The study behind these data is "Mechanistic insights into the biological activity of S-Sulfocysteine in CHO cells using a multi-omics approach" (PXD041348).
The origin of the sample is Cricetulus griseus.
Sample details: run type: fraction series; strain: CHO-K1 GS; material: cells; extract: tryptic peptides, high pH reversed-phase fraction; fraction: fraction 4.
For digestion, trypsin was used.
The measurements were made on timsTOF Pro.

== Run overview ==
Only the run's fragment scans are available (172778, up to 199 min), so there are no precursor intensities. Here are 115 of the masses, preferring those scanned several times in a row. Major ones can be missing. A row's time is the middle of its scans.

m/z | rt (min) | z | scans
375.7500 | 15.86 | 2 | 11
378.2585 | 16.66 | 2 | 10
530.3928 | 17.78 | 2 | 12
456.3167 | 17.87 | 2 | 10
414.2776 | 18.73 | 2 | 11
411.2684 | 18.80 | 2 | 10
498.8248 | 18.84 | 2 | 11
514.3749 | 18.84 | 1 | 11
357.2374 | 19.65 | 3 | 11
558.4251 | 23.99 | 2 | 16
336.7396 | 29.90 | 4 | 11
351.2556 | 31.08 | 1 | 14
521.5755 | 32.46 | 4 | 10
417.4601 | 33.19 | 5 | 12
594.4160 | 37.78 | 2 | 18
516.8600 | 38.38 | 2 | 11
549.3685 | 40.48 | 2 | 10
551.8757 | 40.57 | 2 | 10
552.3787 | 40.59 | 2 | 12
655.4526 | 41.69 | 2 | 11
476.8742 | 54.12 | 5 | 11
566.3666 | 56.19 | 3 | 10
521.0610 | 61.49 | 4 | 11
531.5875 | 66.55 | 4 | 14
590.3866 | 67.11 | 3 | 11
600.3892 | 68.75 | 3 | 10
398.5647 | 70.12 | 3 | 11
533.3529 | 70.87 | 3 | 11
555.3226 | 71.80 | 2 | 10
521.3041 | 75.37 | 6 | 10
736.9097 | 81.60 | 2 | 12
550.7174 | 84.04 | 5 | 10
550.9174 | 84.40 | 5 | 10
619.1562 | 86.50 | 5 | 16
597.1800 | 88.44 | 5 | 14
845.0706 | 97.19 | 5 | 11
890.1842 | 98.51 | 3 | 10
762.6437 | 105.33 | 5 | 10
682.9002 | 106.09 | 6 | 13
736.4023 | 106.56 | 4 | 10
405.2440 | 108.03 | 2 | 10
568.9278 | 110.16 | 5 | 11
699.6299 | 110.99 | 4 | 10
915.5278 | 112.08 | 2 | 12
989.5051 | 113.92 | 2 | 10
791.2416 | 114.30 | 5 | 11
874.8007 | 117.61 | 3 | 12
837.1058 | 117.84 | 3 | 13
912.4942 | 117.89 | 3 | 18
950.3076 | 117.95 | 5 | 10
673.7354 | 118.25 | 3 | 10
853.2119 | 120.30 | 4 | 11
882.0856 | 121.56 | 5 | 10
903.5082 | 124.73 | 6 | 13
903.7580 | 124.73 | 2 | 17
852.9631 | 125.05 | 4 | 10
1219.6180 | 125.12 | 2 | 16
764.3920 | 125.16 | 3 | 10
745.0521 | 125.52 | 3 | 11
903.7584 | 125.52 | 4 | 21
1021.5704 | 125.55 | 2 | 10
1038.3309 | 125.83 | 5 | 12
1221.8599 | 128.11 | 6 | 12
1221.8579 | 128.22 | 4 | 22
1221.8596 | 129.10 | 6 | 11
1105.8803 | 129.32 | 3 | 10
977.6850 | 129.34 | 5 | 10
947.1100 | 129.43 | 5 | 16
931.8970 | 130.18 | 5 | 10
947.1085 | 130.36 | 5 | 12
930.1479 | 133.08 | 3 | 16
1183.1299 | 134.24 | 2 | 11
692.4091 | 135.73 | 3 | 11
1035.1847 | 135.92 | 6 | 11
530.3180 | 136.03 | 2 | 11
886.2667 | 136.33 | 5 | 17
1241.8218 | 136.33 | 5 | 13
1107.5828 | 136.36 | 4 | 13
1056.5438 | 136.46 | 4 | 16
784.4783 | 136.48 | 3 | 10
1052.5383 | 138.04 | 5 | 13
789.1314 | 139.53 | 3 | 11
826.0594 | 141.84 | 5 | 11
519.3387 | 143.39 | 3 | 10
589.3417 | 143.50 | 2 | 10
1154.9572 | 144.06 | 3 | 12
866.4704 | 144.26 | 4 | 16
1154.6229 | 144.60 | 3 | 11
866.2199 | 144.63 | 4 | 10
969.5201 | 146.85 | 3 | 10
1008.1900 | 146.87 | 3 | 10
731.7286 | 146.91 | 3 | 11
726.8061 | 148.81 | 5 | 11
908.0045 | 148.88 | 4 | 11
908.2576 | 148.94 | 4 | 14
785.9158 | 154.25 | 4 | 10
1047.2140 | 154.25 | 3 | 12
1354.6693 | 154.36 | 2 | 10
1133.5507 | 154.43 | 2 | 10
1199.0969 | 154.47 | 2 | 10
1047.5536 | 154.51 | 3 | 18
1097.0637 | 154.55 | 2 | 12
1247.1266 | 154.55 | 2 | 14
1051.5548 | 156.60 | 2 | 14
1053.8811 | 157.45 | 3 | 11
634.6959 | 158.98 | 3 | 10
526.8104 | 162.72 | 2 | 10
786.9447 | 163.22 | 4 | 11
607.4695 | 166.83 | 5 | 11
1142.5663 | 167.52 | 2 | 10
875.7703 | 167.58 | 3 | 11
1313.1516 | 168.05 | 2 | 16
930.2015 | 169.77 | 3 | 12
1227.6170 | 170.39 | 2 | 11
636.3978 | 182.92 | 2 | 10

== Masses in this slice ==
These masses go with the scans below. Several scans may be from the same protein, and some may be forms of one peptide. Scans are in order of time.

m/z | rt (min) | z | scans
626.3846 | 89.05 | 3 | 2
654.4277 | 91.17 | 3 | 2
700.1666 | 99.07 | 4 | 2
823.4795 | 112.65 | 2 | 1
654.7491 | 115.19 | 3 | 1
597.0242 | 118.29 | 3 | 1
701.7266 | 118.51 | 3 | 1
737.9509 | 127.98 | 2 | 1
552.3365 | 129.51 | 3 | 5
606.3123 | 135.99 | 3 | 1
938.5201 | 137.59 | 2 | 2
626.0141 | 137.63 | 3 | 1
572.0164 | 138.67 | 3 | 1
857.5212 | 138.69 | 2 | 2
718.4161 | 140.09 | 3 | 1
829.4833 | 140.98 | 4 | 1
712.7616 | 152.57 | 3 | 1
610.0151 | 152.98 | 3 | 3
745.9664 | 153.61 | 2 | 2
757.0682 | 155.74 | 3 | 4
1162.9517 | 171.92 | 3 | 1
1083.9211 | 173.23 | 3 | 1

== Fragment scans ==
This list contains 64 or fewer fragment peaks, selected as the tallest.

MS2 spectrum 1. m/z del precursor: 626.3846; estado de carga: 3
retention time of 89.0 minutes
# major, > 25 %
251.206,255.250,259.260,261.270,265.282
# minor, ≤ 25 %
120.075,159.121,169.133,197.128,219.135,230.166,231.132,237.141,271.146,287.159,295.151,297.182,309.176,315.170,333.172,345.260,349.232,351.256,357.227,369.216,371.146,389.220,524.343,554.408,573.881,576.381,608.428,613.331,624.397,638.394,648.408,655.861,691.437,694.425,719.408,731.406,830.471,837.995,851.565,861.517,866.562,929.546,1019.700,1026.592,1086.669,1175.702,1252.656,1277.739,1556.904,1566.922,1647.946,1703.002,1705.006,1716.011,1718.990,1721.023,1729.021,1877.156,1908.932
Best match: [+304.2071]-K[+304.2071]NPVVTQLVDR, probability 90%
Protein: Carboxypeptidase D (A0A8C2QK35)
Labelled peaks: 389.220 (y3); 524.343 (b4^2); 573.881 (b5^2); 613.331 (y5-NH3); 624.397 (b6^2); 731.406 (y6); 830.471 (y7); 851.565 (b2); 929.546 (y8); 1026.592 (y9); 1703.002 (b10); 1877.156 (p)

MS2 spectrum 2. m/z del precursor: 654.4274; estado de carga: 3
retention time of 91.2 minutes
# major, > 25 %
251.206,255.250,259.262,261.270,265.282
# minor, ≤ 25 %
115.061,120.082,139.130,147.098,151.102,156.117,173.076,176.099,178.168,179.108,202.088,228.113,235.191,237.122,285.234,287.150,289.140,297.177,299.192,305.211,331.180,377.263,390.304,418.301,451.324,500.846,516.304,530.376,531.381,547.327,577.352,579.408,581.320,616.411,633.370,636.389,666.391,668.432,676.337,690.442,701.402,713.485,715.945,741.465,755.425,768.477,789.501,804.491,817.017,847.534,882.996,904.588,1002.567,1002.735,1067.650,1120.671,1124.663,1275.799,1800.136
Best match: [+304.2071]-LLPPK[+304.2071]NPAAK[+304.2071], probability 60%
Protein: Copine-3 (Cpne3, G3I9G3), if the peptide is right
Labelled peaks: 390.304 (a1); 418.301 (b1); 451.324 (y1); 531.381 (b2); 579.408 (b5^2); 690.442 (y4); 715.945 (y8^2); 804.491 (y5)

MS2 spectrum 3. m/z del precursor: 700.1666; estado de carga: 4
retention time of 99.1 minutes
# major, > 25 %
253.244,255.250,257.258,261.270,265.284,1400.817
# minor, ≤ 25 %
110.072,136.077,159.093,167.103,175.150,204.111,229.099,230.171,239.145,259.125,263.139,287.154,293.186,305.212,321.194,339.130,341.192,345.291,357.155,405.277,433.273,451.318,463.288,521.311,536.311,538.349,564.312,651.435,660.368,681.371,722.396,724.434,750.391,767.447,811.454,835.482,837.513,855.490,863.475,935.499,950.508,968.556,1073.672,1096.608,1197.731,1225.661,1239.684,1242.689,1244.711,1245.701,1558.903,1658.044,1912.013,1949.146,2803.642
Best match: not identified

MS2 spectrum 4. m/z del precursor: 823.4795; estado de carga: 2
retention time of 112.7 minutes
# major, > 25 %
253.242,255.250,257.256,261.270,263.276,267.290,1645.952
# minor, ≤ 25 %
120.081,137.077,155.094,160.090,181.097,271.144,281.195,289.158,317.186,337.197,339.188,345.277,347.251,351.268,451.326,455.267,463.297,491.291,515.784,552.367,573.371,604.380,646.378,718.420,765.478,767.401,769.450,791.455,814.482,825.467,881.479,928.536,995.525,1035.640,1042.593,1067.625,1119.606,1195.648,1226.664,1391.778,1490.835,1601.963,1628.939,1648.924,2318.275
Best match: [+304.2071]-WLNYGGVTK[+304.2071], probability 90%
Protein: DNA primase (Prim1, A0A9J7J944)
Labelled peaks: 451.326 (y1); 463.297 (a1); 491.291 (b1); 552.367 (y2); 604.380 (b2); 718.420 (b3); 765.478 (y5); 814.482 (p-H2O^2); 881.479 (b4); 928.536 (y6); 995.525 (b6); 1042.593 (y7); 1195.648 (b8); 1645.952 (p)

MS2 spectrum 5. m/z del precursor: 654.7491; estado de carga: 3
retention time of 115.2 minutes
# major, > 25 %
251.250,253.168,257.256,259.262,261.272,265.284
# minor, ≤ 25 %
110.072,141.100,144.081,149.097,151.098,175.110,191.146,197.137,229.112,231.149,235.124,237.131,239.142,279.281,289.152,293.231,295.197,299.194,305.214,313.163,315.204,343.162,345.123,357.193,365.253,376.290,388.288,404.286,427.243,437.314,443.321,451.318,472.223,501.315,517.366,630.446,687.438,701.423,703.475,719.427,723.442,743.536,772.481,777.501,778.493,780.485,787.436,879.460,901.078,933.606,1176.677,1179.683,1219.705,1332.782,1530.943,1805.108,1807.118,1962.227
Best match: [+304.2071]-VLLIGK[+304.2071]SINFLH, probability 40%
Protein: Gamma-tubulin complex component 3 (Tubgcp3, G3HK64), if the peptide is right
Labelled peaks: 110.072 (immonium H); 305.214 (cleaved tag); 376.290 (a1); 404.286 (b1); 517.366 (b2); 630.446 (b3); 723.442 (y10^2); 743.536 (b4); 1219.705 (y8); 1332.782 (y9); 1962.227 (p)

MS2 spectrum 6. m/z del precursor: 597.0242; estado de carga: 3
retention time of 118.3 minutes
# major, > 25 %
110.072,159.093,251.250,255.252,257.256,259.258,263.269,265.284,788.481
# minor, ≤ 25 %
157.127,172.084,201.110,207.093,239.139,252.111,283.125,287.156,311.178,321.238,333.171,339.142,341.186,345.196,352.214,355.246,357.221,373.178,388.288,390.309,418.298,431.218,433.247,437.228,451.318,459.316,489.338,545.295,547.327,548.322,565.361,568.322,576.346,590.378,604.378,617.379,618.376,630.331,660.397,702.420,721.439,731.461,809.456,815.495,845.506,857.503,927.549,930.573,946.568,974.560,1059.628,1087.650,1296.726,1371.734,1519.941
Best match: [+304.2071]-LAELGWLHNK[+304.2071], probability 99%
Protein: Gamma-tubulin complex component 3 (Tubgcp3, G3HK64)
Labelled peaks: 110.072 (immonium H); 159.093 (immonium W); 418.298 (b1); 437.228 (WLH internal); 451.318 (y1); 489.338 (b2); 565.361 (y2); 590.378 (a3); 618.376 (b3); 702.420 (y3); 731.461 (b4); 788.481 (b5); 946.568 (a6); 974.560 (b6); 1087.650 (b7)

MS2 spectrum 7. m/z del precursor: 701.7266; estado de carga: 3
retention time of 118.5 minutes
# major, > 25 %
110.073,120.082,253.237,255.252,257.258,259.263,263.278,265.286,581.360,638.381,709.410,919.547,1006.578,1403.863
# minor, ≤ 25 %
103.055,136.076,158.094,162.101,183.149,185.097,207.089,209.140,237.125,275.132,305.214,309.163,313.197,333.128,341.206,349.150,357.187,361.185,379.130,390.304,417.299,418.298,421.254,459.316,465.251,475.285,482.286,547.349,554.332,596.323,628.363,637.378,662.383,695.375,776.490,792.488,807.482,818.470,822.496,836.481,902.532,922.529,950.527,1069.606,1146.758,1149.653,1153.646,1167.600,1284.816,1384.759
Best match: [+304.2071]-LYGPTNFSPIINHVAR, probability 99%
Protein: Copine-3 (Cpne3, G3I9G3)
Labelled peaks: 110.073 (immonium H); 120.082 (immonium F); 136.076 (immonium Y); 158.094 (y1-NH3); 305.214 (cleaved tag); 349.150 (NFS internal); 390.304 (a1); 418.298 (b1); 465.251 (y4-NH3); 482.286 (y4); 581.360 (b2); 596.323 (y5); 638.381 (b3); 709.410 (y6); 818.470 (b5-H2O); 822.496 (y7); 836.481 (b5); 919.547 (y8); 922.529 (a6); 950.527 (b6); 1006.578 (y9); 1153.646 (y10); 1167.600 (b8-NH3)

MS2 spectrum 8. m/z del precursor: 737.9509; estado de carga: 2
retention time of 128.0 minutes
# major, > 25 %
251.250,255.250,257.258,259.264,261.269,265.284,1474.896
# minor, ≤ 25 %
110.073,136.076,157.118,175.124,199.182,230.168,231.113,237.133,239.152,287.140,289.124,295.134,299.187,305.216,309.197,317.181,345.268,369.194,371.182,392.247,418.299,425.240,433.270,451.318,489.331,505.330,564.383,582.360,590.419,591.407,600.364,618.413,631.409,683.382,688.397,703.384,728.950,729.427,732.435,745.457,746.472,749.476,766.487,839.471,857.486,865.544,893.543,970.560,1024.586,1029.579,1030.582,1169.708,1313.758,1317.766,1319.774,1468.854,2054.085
Best match: [+304.2071]-SLIQFMK[+304.2071], probability 90%
Protein: Carboxypeptidase D (A0A8C2QK35)
Labelled peaks: 305.216 (cleaved tag); 392.247 (b1); 451.318 (y1); 505.330 (b2); 582.360 (y2); 590.419 (a3); 618.413 (b3); 728.950 (p-H2O^2); 729.427 (y3); 746.472 (b4); 839.471 (y4-H2O); 857.486 (y4); 865.544 (a5); 893.543 (b5); 1024.586 (b6); 1474.896 (p)

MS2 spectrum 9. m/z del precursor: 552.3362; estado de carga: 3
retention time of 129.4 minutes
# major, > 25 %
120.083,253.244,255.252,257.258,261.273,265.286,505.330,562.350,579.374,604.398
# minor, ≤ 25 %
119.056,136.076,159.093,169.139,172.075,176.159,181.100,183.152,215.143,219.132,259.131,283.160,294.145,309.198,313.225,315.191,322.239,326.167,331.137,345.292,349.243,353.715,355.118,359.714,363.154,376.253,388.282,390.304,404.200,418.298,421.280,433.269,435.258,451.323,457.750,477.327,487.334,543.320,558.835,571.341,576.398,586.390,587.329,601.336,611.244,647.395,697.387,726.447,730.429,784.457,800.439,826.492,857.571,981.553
Best match: [+304.2071]-ISVPIDFQK[+304.2071], probability 75%
Protein: DNA primase (Prim1, A0A9J7J944), if the peptide is right
Labelled peaks: 120.083 (immonium F); 390.304 (a1); 418.298 (b1); 451.323 (y1); 505.330 (b2); 562.350 (y2-NH3); 576.398 (a3); 579.374 (y2); 586.390 (b3-H2O); 604.398 (b3); 726.447 (y3)

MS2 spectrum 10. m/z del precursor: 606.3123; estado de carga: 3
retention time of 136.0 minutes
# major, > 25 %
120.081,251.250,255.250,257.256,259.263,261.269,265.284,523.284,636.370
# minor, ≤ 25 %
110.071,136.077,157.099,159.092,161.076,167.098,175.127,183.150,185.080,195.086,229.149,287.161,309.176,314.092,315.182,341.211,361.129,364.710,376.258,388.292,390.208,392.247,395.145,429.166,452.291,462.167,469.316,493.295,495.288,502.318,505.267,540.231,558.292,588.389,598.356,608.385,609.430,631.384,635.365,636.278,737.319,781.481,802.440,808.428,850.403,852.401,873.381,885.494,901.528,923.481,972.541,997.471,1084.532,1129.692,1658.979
Best match: [+304.2071]-SMIPSFITMDQSR, probability 99%
Protein: Gamma-tubulin complex component 3 (Tubgcp3, G3HK64)
Labelled peaks: 120.081 (immonium F); 390.208 (y3); 392.247 (b1); 495.288 (a2); 505.267 (b2-H2O); 523.284 (b2); 636.278 (y5); 636.370 (b3); 737.319 (y6); 802.440 (b5-H2O); 850.403 (y7); 997.471 (y8)

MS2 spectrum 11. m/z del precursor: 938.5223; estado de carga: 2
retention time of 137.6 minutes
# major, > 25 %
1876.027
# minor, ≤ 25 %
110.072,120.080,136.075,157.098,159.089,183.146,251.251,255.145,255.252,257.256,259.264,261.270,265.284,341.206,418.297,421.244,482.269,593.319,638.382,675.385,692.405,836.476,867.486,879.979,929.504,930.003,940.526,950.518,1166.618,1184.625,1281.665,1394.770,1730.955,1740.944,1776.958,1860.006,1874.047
Relative to scan 7, the neutral mass is about 227.13 Da lighter. Shared peaks include that scan's b1, b3, b5 and b6. Moved by the same mass: that scan's y8 to 692.405 (y6 here).
Best match: [+304.2071]-LYGPTNFSPIINHV, probability 95%
Protein: Copine-3 (Cpne3, G3I9G3)
Labelled peaks: 110.072 (immonium H); 120.080 (immonium F); 136.075 (immonium Y); 255.145 (y2); 418.297 (b1); 482.269 (y4); 638.382 (b3); 675.385 (y6-NH3); 692.405 (y6); 836.476 (b5); 879.979 (b13^2); 929.504 (p-H2O^2); 930.003 (p-NH3^2); 950.518 (b6); 1166.618 (b8-H2O); 1184.625 (b8); 1281.665 (b9); 1394.770 (b10); 1740.944 (b13-H2O); 1876.027 (p)

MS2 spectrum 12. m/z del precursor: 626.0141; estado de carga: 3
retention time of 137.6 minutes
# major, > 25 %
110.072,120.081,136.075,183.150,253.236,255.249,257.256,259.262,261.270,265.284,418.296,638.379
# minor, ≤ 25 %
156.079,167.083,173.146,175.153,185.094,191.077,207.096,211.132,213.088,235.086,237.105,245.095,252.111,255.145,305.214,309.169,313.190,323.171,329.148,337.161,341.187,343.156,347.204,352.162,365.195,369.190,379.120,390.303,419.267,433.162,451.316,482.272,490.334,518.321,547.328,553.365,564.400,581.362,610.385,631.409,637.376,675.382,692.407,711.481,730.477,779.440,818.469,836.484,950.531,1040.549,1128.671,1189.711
Same neutral mass as scan 11, at another charge and at about the same time. Shared peaks include scan 11's b1, b3, b5, b6, y2, y4 and y6.
Best match: [+304.2071]-LYGPTNFSPIINHV, probability 99%
Protein: Copine-3 (Cpne3, G3I9G3)
Labelled peaks: 110.072 (immonium H); 120.081 (immonium F); 136.075 (immonium Y); 185.094 (y3^2); 255.145 (y2); 305.214 (cleaved tag); 352.162 (y3-NH3); 365.195 (INH internal); 369.190 (y3); 390.303 (a1); 418.296 (b1); 482.272 (y4); 553.365 (a2); 581.362 (b2); 610.385 (a3); 638.379 (b3); 675.382 (y6-NH3); 692.407 (y6); 779.440 (y7); 818.469 (b5-H2O); 836.484 (b5); 950.531 (b6); 1040.549 (y9)

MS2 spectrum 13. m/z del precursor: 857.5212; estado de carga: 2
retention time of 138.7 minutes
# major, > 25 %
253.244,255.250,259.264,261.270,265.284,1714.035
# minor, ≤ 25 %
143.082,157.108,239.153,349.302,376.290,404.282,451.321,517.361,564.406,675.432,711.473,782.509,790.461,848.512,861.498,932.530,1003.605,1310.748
Best match: [+304.2071]-VLASDAAAFLK[+304.2071], probability 90%
Protein: Epidermal growth factor receptor substrate 15 (Eps15, A0A9J7FEH4)
Labelled peaks: 376.290 (a1); 404.282 (b1); 451.321 (y1); 517.361 (b2); 564.406 (y2); 675.432 (b4); 711.473 (y3); 782.509 (y4); 790.461 (b5); 848.512 (p-H2O^2); 861.498 (b6); 932.530 (b7); 1310.748 (y10); 1714.035 (p)

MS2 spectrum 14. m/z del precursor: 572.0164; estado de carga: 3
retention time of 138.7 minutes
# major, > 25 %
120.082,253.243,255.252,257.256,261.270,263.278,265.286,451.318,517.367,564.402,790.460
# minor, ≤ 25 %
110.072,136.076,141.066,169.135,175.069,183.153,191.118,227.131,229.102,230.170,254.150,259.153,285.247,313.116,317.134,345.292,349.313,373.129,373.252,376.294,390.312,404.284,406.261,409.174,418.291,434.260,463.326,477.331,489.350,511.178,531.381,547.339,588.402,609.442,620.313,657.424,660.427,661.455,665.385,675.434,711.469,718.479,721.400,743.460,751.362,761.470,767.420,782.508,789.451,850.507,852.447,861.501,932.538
Same neutral mass as scan 13, at another charge and at about the same time. The peaks in common include that scan's b4, b5, b6, b7, y1, y2, y3 and y4.
Best match: [+304.2071]-VLASDAAAFLK[+304.2071], probability 99%
Protein: Epidermal growth factor receptor substrate 15 (Eps15, A0A9J7FEH4)
Labelled peaks: 120.082 (immonium F); 404.284 (b1); 451.318 (y1); 517.367 (b2); 564.402 (y2); 588.402 (b3); 657.424 (b4-H2O); 675.434 (b4); 711.469 (y3); 782.508 (y4); 790.460 (b5); 861.501 (b6); 932.538 (b7)
Probable second peptide in the scan: [+304.2071]-ELLTSFGPLK[+304.2071] (3+, m/z 571.68): 547.339 (b2); 660.427 (b3); 661.455 (y3); 718.479 (y4); 761.470 (b4)

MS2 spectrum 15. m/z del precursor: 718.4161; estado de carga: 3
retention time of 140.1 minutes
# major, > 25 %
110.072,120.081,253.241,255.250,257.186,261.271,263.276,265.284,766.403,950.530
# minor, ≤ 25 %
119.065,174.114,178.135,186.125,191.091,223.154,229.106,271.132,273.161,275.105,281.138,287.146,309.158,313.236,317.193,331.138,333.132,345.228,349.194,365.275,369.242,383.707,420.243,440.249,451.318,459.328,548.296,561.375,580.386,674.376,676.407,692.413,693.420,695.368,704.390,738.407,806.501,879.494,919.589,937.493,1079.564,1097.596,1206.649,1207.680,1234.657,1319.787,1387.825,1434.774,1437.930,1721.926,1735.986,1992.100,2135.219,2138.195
Best match: [+304.2071]-DQFALAFHLINQK[+304.2071], probability 99%
Protein: Epidermal growth factor receptor substrate 15 (Eps15, A0A9J7FEH4)
Labelled peaks: 110.072 (immonium H); 120.081 (immonium F); 420.243 (b1); 451.318 (y1); 548.296 (b2); 674.376 (b9^2); 676.407 (y3-NH3); 693.420 (y3); 695.368 (b3); 738.407 (a4); 766.403 (b4); 806.501 (y4); 879.494 (b5); 919.589 (y5); 950.530 (b6); 1079.564 (b7-H2O); 1097.596 (b7); 1234.657 (b8); 1387.825 (y9)

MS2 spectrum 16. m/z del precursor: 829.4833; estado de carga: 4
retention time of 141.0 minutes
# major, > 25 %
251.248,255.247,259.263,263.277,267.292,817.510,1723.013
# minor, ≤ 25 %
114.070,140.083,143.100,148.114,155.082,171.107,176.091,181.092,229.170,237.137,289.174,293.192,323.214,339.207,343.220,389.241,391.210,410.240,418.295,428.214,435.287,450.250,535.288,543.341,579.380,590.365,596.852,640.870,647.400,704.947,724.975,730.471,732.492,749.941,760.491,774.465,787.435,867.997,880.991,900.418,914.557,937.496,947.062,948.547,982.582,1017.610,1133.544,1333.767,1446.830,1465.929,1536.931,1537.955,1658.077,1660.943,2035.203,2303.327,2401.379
Best match: [+304.2071]-LTAGLGPPPTAAAGLDAAGPLLPGRPQVK[+304.2071], probability 90%
Protein: Carboxypeptidase D (A0A8C2QK35)
Labelled peaks: 418.295 (b1); 535.288 (PPPTAA internal); 543.341 (y7^2); 647.400 (b4); 704.947 (y10^2); 732.492 (a5); 760.491 (b5); 817.510 (b6); 914.557 (b7); 947.062 (y16^2); 982.582 (y17^2); 1333.767 (b12-H2O); 1465.929 (y11); 1536.931 (y12); 1723.013 (y14); 2035.203 (y18); 2401.379 (y22)

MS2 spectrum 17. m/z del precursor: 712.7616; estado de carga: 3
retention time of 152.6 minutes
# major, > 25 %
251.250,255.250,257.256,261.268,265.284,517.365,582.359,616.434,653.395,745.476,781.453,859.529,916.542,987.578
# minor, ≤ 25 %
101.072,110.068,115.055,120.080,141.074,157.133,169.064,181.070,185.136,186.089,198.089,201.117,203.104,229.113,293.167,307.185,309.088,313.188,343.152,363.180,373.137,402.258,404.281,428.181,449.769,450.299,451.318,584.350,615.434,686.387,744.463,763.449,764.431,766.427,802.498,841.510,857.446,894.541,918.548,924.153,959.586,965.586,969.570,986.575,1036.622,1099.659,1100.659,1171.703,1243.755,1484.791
Best match: [+304.2071]-VIVEGGGALAALQAMK[+304.2071], probability 99%
Protein: Armadillo repeat-containing protein 6 (Armc6, A0A9J7J5U2)
Labelled peaks: 101.072 (immonium Q); 186.089 (GGA internal); 313.188 (ALQ internal); 404.281 (b1); 451.318 (y1); 517.365 (b2); 582.359 (y2); 616.434 (b3); 653.395 (y3); 745.476 (b4); 763.449 (y4-H2O); 764.431 (y4-NH3); 781.453 (y4); 802.498 (b5); 841.510 (b6-H2O); 859.529 (b6); 894.541 (y5); 916.542 (b7); 959.586 (a8); 965.586 (y6); 969.570 (b8-H2O); 987.578 (b8); 1036.622 (y7); 1100.659 (b9); 1171.703 (b10)

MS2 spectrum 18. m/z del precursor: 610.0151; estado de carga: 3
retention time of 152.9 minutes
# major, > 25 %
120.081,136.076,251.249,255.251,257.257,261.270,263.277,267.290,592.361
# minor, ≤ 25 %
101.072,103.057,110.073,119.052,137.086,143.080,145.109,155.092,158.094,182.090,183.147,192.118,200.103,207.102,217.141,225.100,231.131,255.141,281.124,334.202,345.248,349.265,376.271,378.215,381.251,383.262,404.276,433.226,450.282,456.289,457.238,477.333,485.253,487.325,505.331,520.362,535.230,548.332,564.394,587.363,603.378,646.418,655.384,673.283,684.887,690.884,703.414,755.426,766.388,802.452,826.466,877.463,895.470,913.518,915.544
Best match: [+304.2071]-VTSYASLFAQALPR, probability 99%
Protein: Gamma-tubulin complex component 3 (Tubgcp3, G3HK64)
Labelled peaks: 101.072 (immonium Q); 120.081 (immonium F); 136.076 (immonium Y); 158.094 (y1-NH3); 255.141 (y2-NH3); 404.276 (b1); 456.289 (y4); 477.333 (a2); 487.325 (b2-H2O); 505.331 (b2); 592.361 (b3); 655.384 (y6); 755.426 (b4); 802.452 (y7); 826.466 (b5); 895.470 (b6-H2O); 915.544 (y8)

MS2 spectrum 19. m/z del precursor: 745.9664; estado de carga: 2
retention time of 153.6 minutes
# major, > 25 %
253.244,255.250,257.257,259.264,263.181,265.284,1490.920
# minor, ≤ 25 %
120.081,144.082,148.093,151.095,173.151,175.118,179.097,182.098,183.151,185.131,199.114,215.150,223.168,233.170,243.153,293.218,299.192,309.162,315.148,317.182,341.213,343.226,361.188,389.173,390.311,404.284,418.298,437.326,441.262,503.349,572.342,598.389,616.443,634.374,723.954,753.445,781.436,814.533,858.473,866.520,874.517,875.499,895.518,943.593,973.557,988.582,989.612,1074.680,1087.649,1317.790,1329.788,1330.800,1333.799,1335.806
Best match: [+304.2071]-VVLPTFILER, probability 90%
Protein: Oxysterol-binding protein (Osbpl9, A0A9J7JDX7)
Labelled peaks: 120.081 (immonium F); 175.118 (y1); 404.284 (b1); 503.349 (b2); 616.443 (b3); 814.533 (b5); 858.473 (y7-NH3); 875.499 (y7); 943.593 (b6-H2O); 988.582 (y8); 1074.680 (b7); 1087.649 (y9); 1490.920 (p)

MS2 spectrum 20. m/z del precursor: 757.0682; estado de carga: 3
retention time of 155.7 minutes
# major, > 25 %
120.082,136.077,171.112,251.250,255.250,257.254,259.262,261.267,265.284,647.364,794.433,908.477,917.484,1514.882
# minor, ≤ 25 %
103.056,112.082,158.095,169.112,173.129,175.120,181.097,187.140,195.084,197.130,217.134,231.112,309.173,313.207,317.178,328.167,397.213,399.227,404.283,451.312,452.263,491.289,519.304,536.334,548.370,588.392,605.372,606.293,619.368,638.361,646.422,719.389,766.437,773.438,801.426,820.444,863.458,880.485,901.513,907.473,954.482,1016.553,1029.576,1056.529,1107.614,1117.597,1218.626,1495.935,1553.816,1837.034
Best match: [+304.2071]-VDQFNPFTVPTISAIC[+57.0215]R, probability 99%
Protein: DNA primase (Prim1, A0A9J7J944)
Labelled peaks: 120.082 (immonium F); 158.095 (y1-NH3); 175.120 (y1); 404.283 (b1); 519.304 (b2); 606.293 (y5); 619.368 (a3); 647.364 (b3); 719.389 (y6); 766.437 (a4); 794.433 (b4); 820.444 (y7); 880.485 (a5); 908.477 (b5); 917.484 (y8); 1016.553 (y9); 1117.597 (y10)

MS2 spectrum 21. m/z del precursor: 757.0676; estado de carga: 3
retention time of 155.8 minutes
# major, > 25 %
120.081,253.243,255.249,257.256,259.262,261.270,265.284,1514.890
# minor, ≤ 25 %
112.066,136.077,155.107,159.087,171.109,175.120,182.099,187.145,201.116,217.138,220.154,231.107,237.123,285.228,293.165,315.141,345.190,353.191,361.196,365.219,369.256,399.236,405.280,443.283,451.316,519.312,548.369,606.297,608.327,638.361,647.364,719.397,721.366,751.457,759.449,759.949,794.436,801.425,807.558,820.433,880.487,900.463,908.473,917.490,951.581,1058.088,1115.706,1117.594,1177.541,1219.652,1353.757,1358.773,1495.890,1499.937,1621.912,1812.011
The same precursor as scan 20 and at about the same time. Shared peaks include that scan's b4, b5, y1, y5, y6, y7, y8 and y10.
Best match: [+304.2071]-VDQFNPFTVPTISAIC[+57.0215]R, probability 99%
Protein: DNA primase (Prim1, A0A9J7J944)
Labelled peaks: 120.081 (immonium F); 175.120 (y1); 519.312 (b2); 606.297 (y5); 647.364 (b3); 719.397 (y6); 794.436 (b4); 820.433 (y7); 880.487 (a5); 900.463 (y8-NH3); 908.473 (b5); 917.490 (y8); 1117.594 (y10)

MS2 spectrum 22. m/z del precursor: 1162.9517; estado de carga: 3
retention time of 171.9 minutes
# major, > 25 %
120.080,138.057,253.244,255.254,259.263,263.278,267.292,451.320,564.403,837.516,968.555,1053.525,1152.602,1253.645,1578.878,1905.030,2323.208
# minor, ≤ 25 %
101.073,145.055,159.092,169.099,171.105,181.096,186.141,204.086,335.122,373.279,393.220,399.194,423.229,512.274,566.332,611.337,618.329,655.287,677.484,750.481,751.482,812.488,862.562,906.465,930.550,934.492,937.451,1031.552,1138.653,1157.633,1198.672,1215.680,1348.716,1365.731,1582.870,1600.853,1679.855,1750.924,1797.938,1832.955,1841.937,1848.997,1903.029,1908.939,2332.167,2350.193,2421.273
Best match: [+304.2071]-NFPDQFVTITDPTQPETIAVMSWIK[+304.2071], probability 99%
Protein: Carboxypeptidase D (A0A8C2QK35)
Labelled peaks: 120.080 (immonium F); 159.092 (immonium W); 451.320 (y1); 512.274 (PETIA internal); 564.403 (y2); 566.332 (b2); 611.337 (PETIAV internal); 750.481 (y3); 837.516 (y4); 906.465 (b5); 968.555 (y5); 1053.525 (b6); 1138.653 (y7); 1152.602 (b7); 1253.645 (b8); 1348.716 (b9-H2O); 1578.878 (y11); 1679.855 (b12); 1905.030 (y14); 1908.939 (b14); 2332.167 (b18-NH3)

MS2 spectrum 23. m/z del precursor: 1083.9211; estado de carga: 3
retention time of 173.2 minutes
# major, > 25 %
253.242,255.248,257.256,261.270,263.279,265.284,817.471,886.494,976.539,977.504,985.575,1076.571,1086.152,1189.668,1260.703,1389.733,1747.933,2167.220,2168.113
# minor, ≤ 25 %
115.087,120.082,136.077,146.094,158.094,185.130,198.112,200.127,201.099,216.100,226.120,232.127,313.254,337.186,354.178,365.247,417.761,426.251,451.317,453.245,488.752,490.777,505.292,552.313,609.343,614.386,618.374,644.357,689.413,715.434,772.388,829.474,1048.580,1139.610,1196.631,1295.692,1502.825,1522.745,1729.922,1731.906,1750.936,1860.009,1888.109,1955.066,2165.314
Best match: [+304.2071]-EALAQC[+57.0215]VLAEIPQQVVGYFNTYK[+304.2071], probability 99%
Protein: Copine-3 (Cpne3, G3I9G3)
Labelled peaks: 120.082 (immonium F); 136.077 (immonium Y); 185.130 (AL internal); 216.100 (NT internal); 226.120 (PQ internal); 354.178 (PQQ internal); 451.317 (y1); 453.245 (PQQV internal); 505.292 (b2); 552.313 (PQQVV internal); 614.386 (y2); 618.374 (b3); 689.413 (b4); 715.434 (y3); 817.471 (b5); 829.474 (y4); 976.539 (y5); 977.504 (b6); 1048.580 (a7); 1076.571 (b7); 1139.610 (y6); 1189.668 (b8); 1196.631 (y7); 1260.703 (b9); 1295.692 (y8); 1389.733 (b10); 1502.825 (b11); 1729.922 (y12-H2O); 1747.933 (y12); 1955.066 (b15)

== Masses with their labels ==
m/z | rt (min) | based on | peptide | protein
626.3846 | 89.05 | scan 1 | [+304.2071]-K[+304.2071]NPVVTQLVDR | Carboxypeptidase D (A0A8C2QK35)
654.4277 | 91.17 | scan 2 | [+304.2071]-LLPPK[+304.2071]NPAAK[+304.2071] (uncertain) | Cpne3, if the peptide is right
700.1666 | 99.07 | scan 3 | unknown | -
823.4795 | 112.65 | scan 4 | [+304.2071]-WLNYGGVTK[+304.2071] | Prim1
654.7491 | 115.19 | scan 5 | [+304.2071]-VLLIGK[+304.2071]SINFLH (only a guess) | Tubgcp3, if the peptide is right
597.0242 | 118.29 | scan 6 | [+304.2071]-LAELGWLHNK[+304.2071] | Tubgcp3
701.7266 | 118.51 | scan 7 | [+304.2071]-LYGPTNFSPIINHVAR | Cpne3
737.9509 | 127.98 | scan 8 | [+304.2071]-SLIQFMK[+304.2071] | Carboxypeptidase D (A0A8C2QK35)
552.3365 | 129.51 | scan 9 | [+304.2071]-ISVPIDFQK[+304.2071] (uncertain) | Prim1, if the peptide is right
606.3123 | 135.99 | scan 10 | [+304.2071]-SMIPSFITMDQSR | Tubgcp3
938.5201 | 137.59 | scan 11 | [+304.2071]-LYGPTNFSPIINHV | Cpne3
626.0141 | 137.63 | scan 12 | [+304.2071]-LYGPTNFSPIINHV | Cpne3
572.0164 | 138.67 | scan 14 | [+304.2071]-VLASDAAAFLK[+304.2071] | Eps15
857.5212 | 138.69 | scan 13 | [+304.2071]-VLASDAAAFLK[+304.2071] | Eps15
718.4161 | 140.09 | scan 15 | [+304.2071]-DQFALAFHLINQK[+304.2071] | Eps15
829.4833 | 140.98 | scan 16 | [+304.2071]-LTAGLGPPPTAAAGLDAAGPLLPGRPQVK[+304.2071] | Carboxypeptidase D (A0A8C2QK35)
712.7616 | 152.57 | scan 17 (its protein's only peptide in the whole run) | [+304.2071]-VIVEGGGALAALQAMK[+304.2071] | Armc6 (rests on one peptide)
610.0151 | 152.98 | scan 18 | [+304.2071]-VTSYASLFAQALPR | Tubgcp3
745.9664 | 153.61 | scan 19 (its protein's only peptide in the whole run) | [+304.2071]-VVLPTFILER | Osbpl9 (rests on one peptide)
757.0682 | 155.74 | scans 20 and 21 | [+304.2071]-VDQFNPFTVPTISAIC[+57.0215]R | Prim1
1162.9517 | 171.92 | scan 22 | [+304.2071]-NFPDQFVTITDPTQPETIAVMSWIK[+304.2071] | Carboxypeptidase D (A0A8C2QK35)
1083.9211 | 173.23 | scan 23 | [+304.2071]-EALAQC[+57.0215]VLAEIPQQVVGYFNTYK[+304.2071] | Cpne3

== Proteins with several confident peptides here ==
- Scans 1, 8, 16 and 22: 4 peptides of Carboxypeptidase D (A0A8C2QK35). These scans cover residues 104-132, 635-659, 784-790 and 1015-1025 of its 1378 residues.
- Scans 4, 20 and 21: 2 peptides of DNA primase (Prim1, A0A9J7J944). These scans cover residues 29-37 and 339-355 of its 420 residues. Scan 9 may belong here too.
- Scans 6, 10 and 18: 3 peptides of Gamma-tubulin complex component 3 (Tubgcp3, G3HK64). These scans cover residues 111-124, 292-301 and 467-479 of its 905 residues. Scan 5 may belong here too.
- Scans 7, 11, 12 and 23: 3 peptides of Copine-3 (Cpne3, G3I9G3). These scans cover residues 391-406 and 501-523 of its 533 residues. Scan 2 may belong here too.
- Scans 13, 14 and 15: 2 peptides of Epidermal growth factor receptor substrate 15 (Eps15, A0A9J7FEH4). These scans cover residues 34-44 and 316-328 of its 934 residues.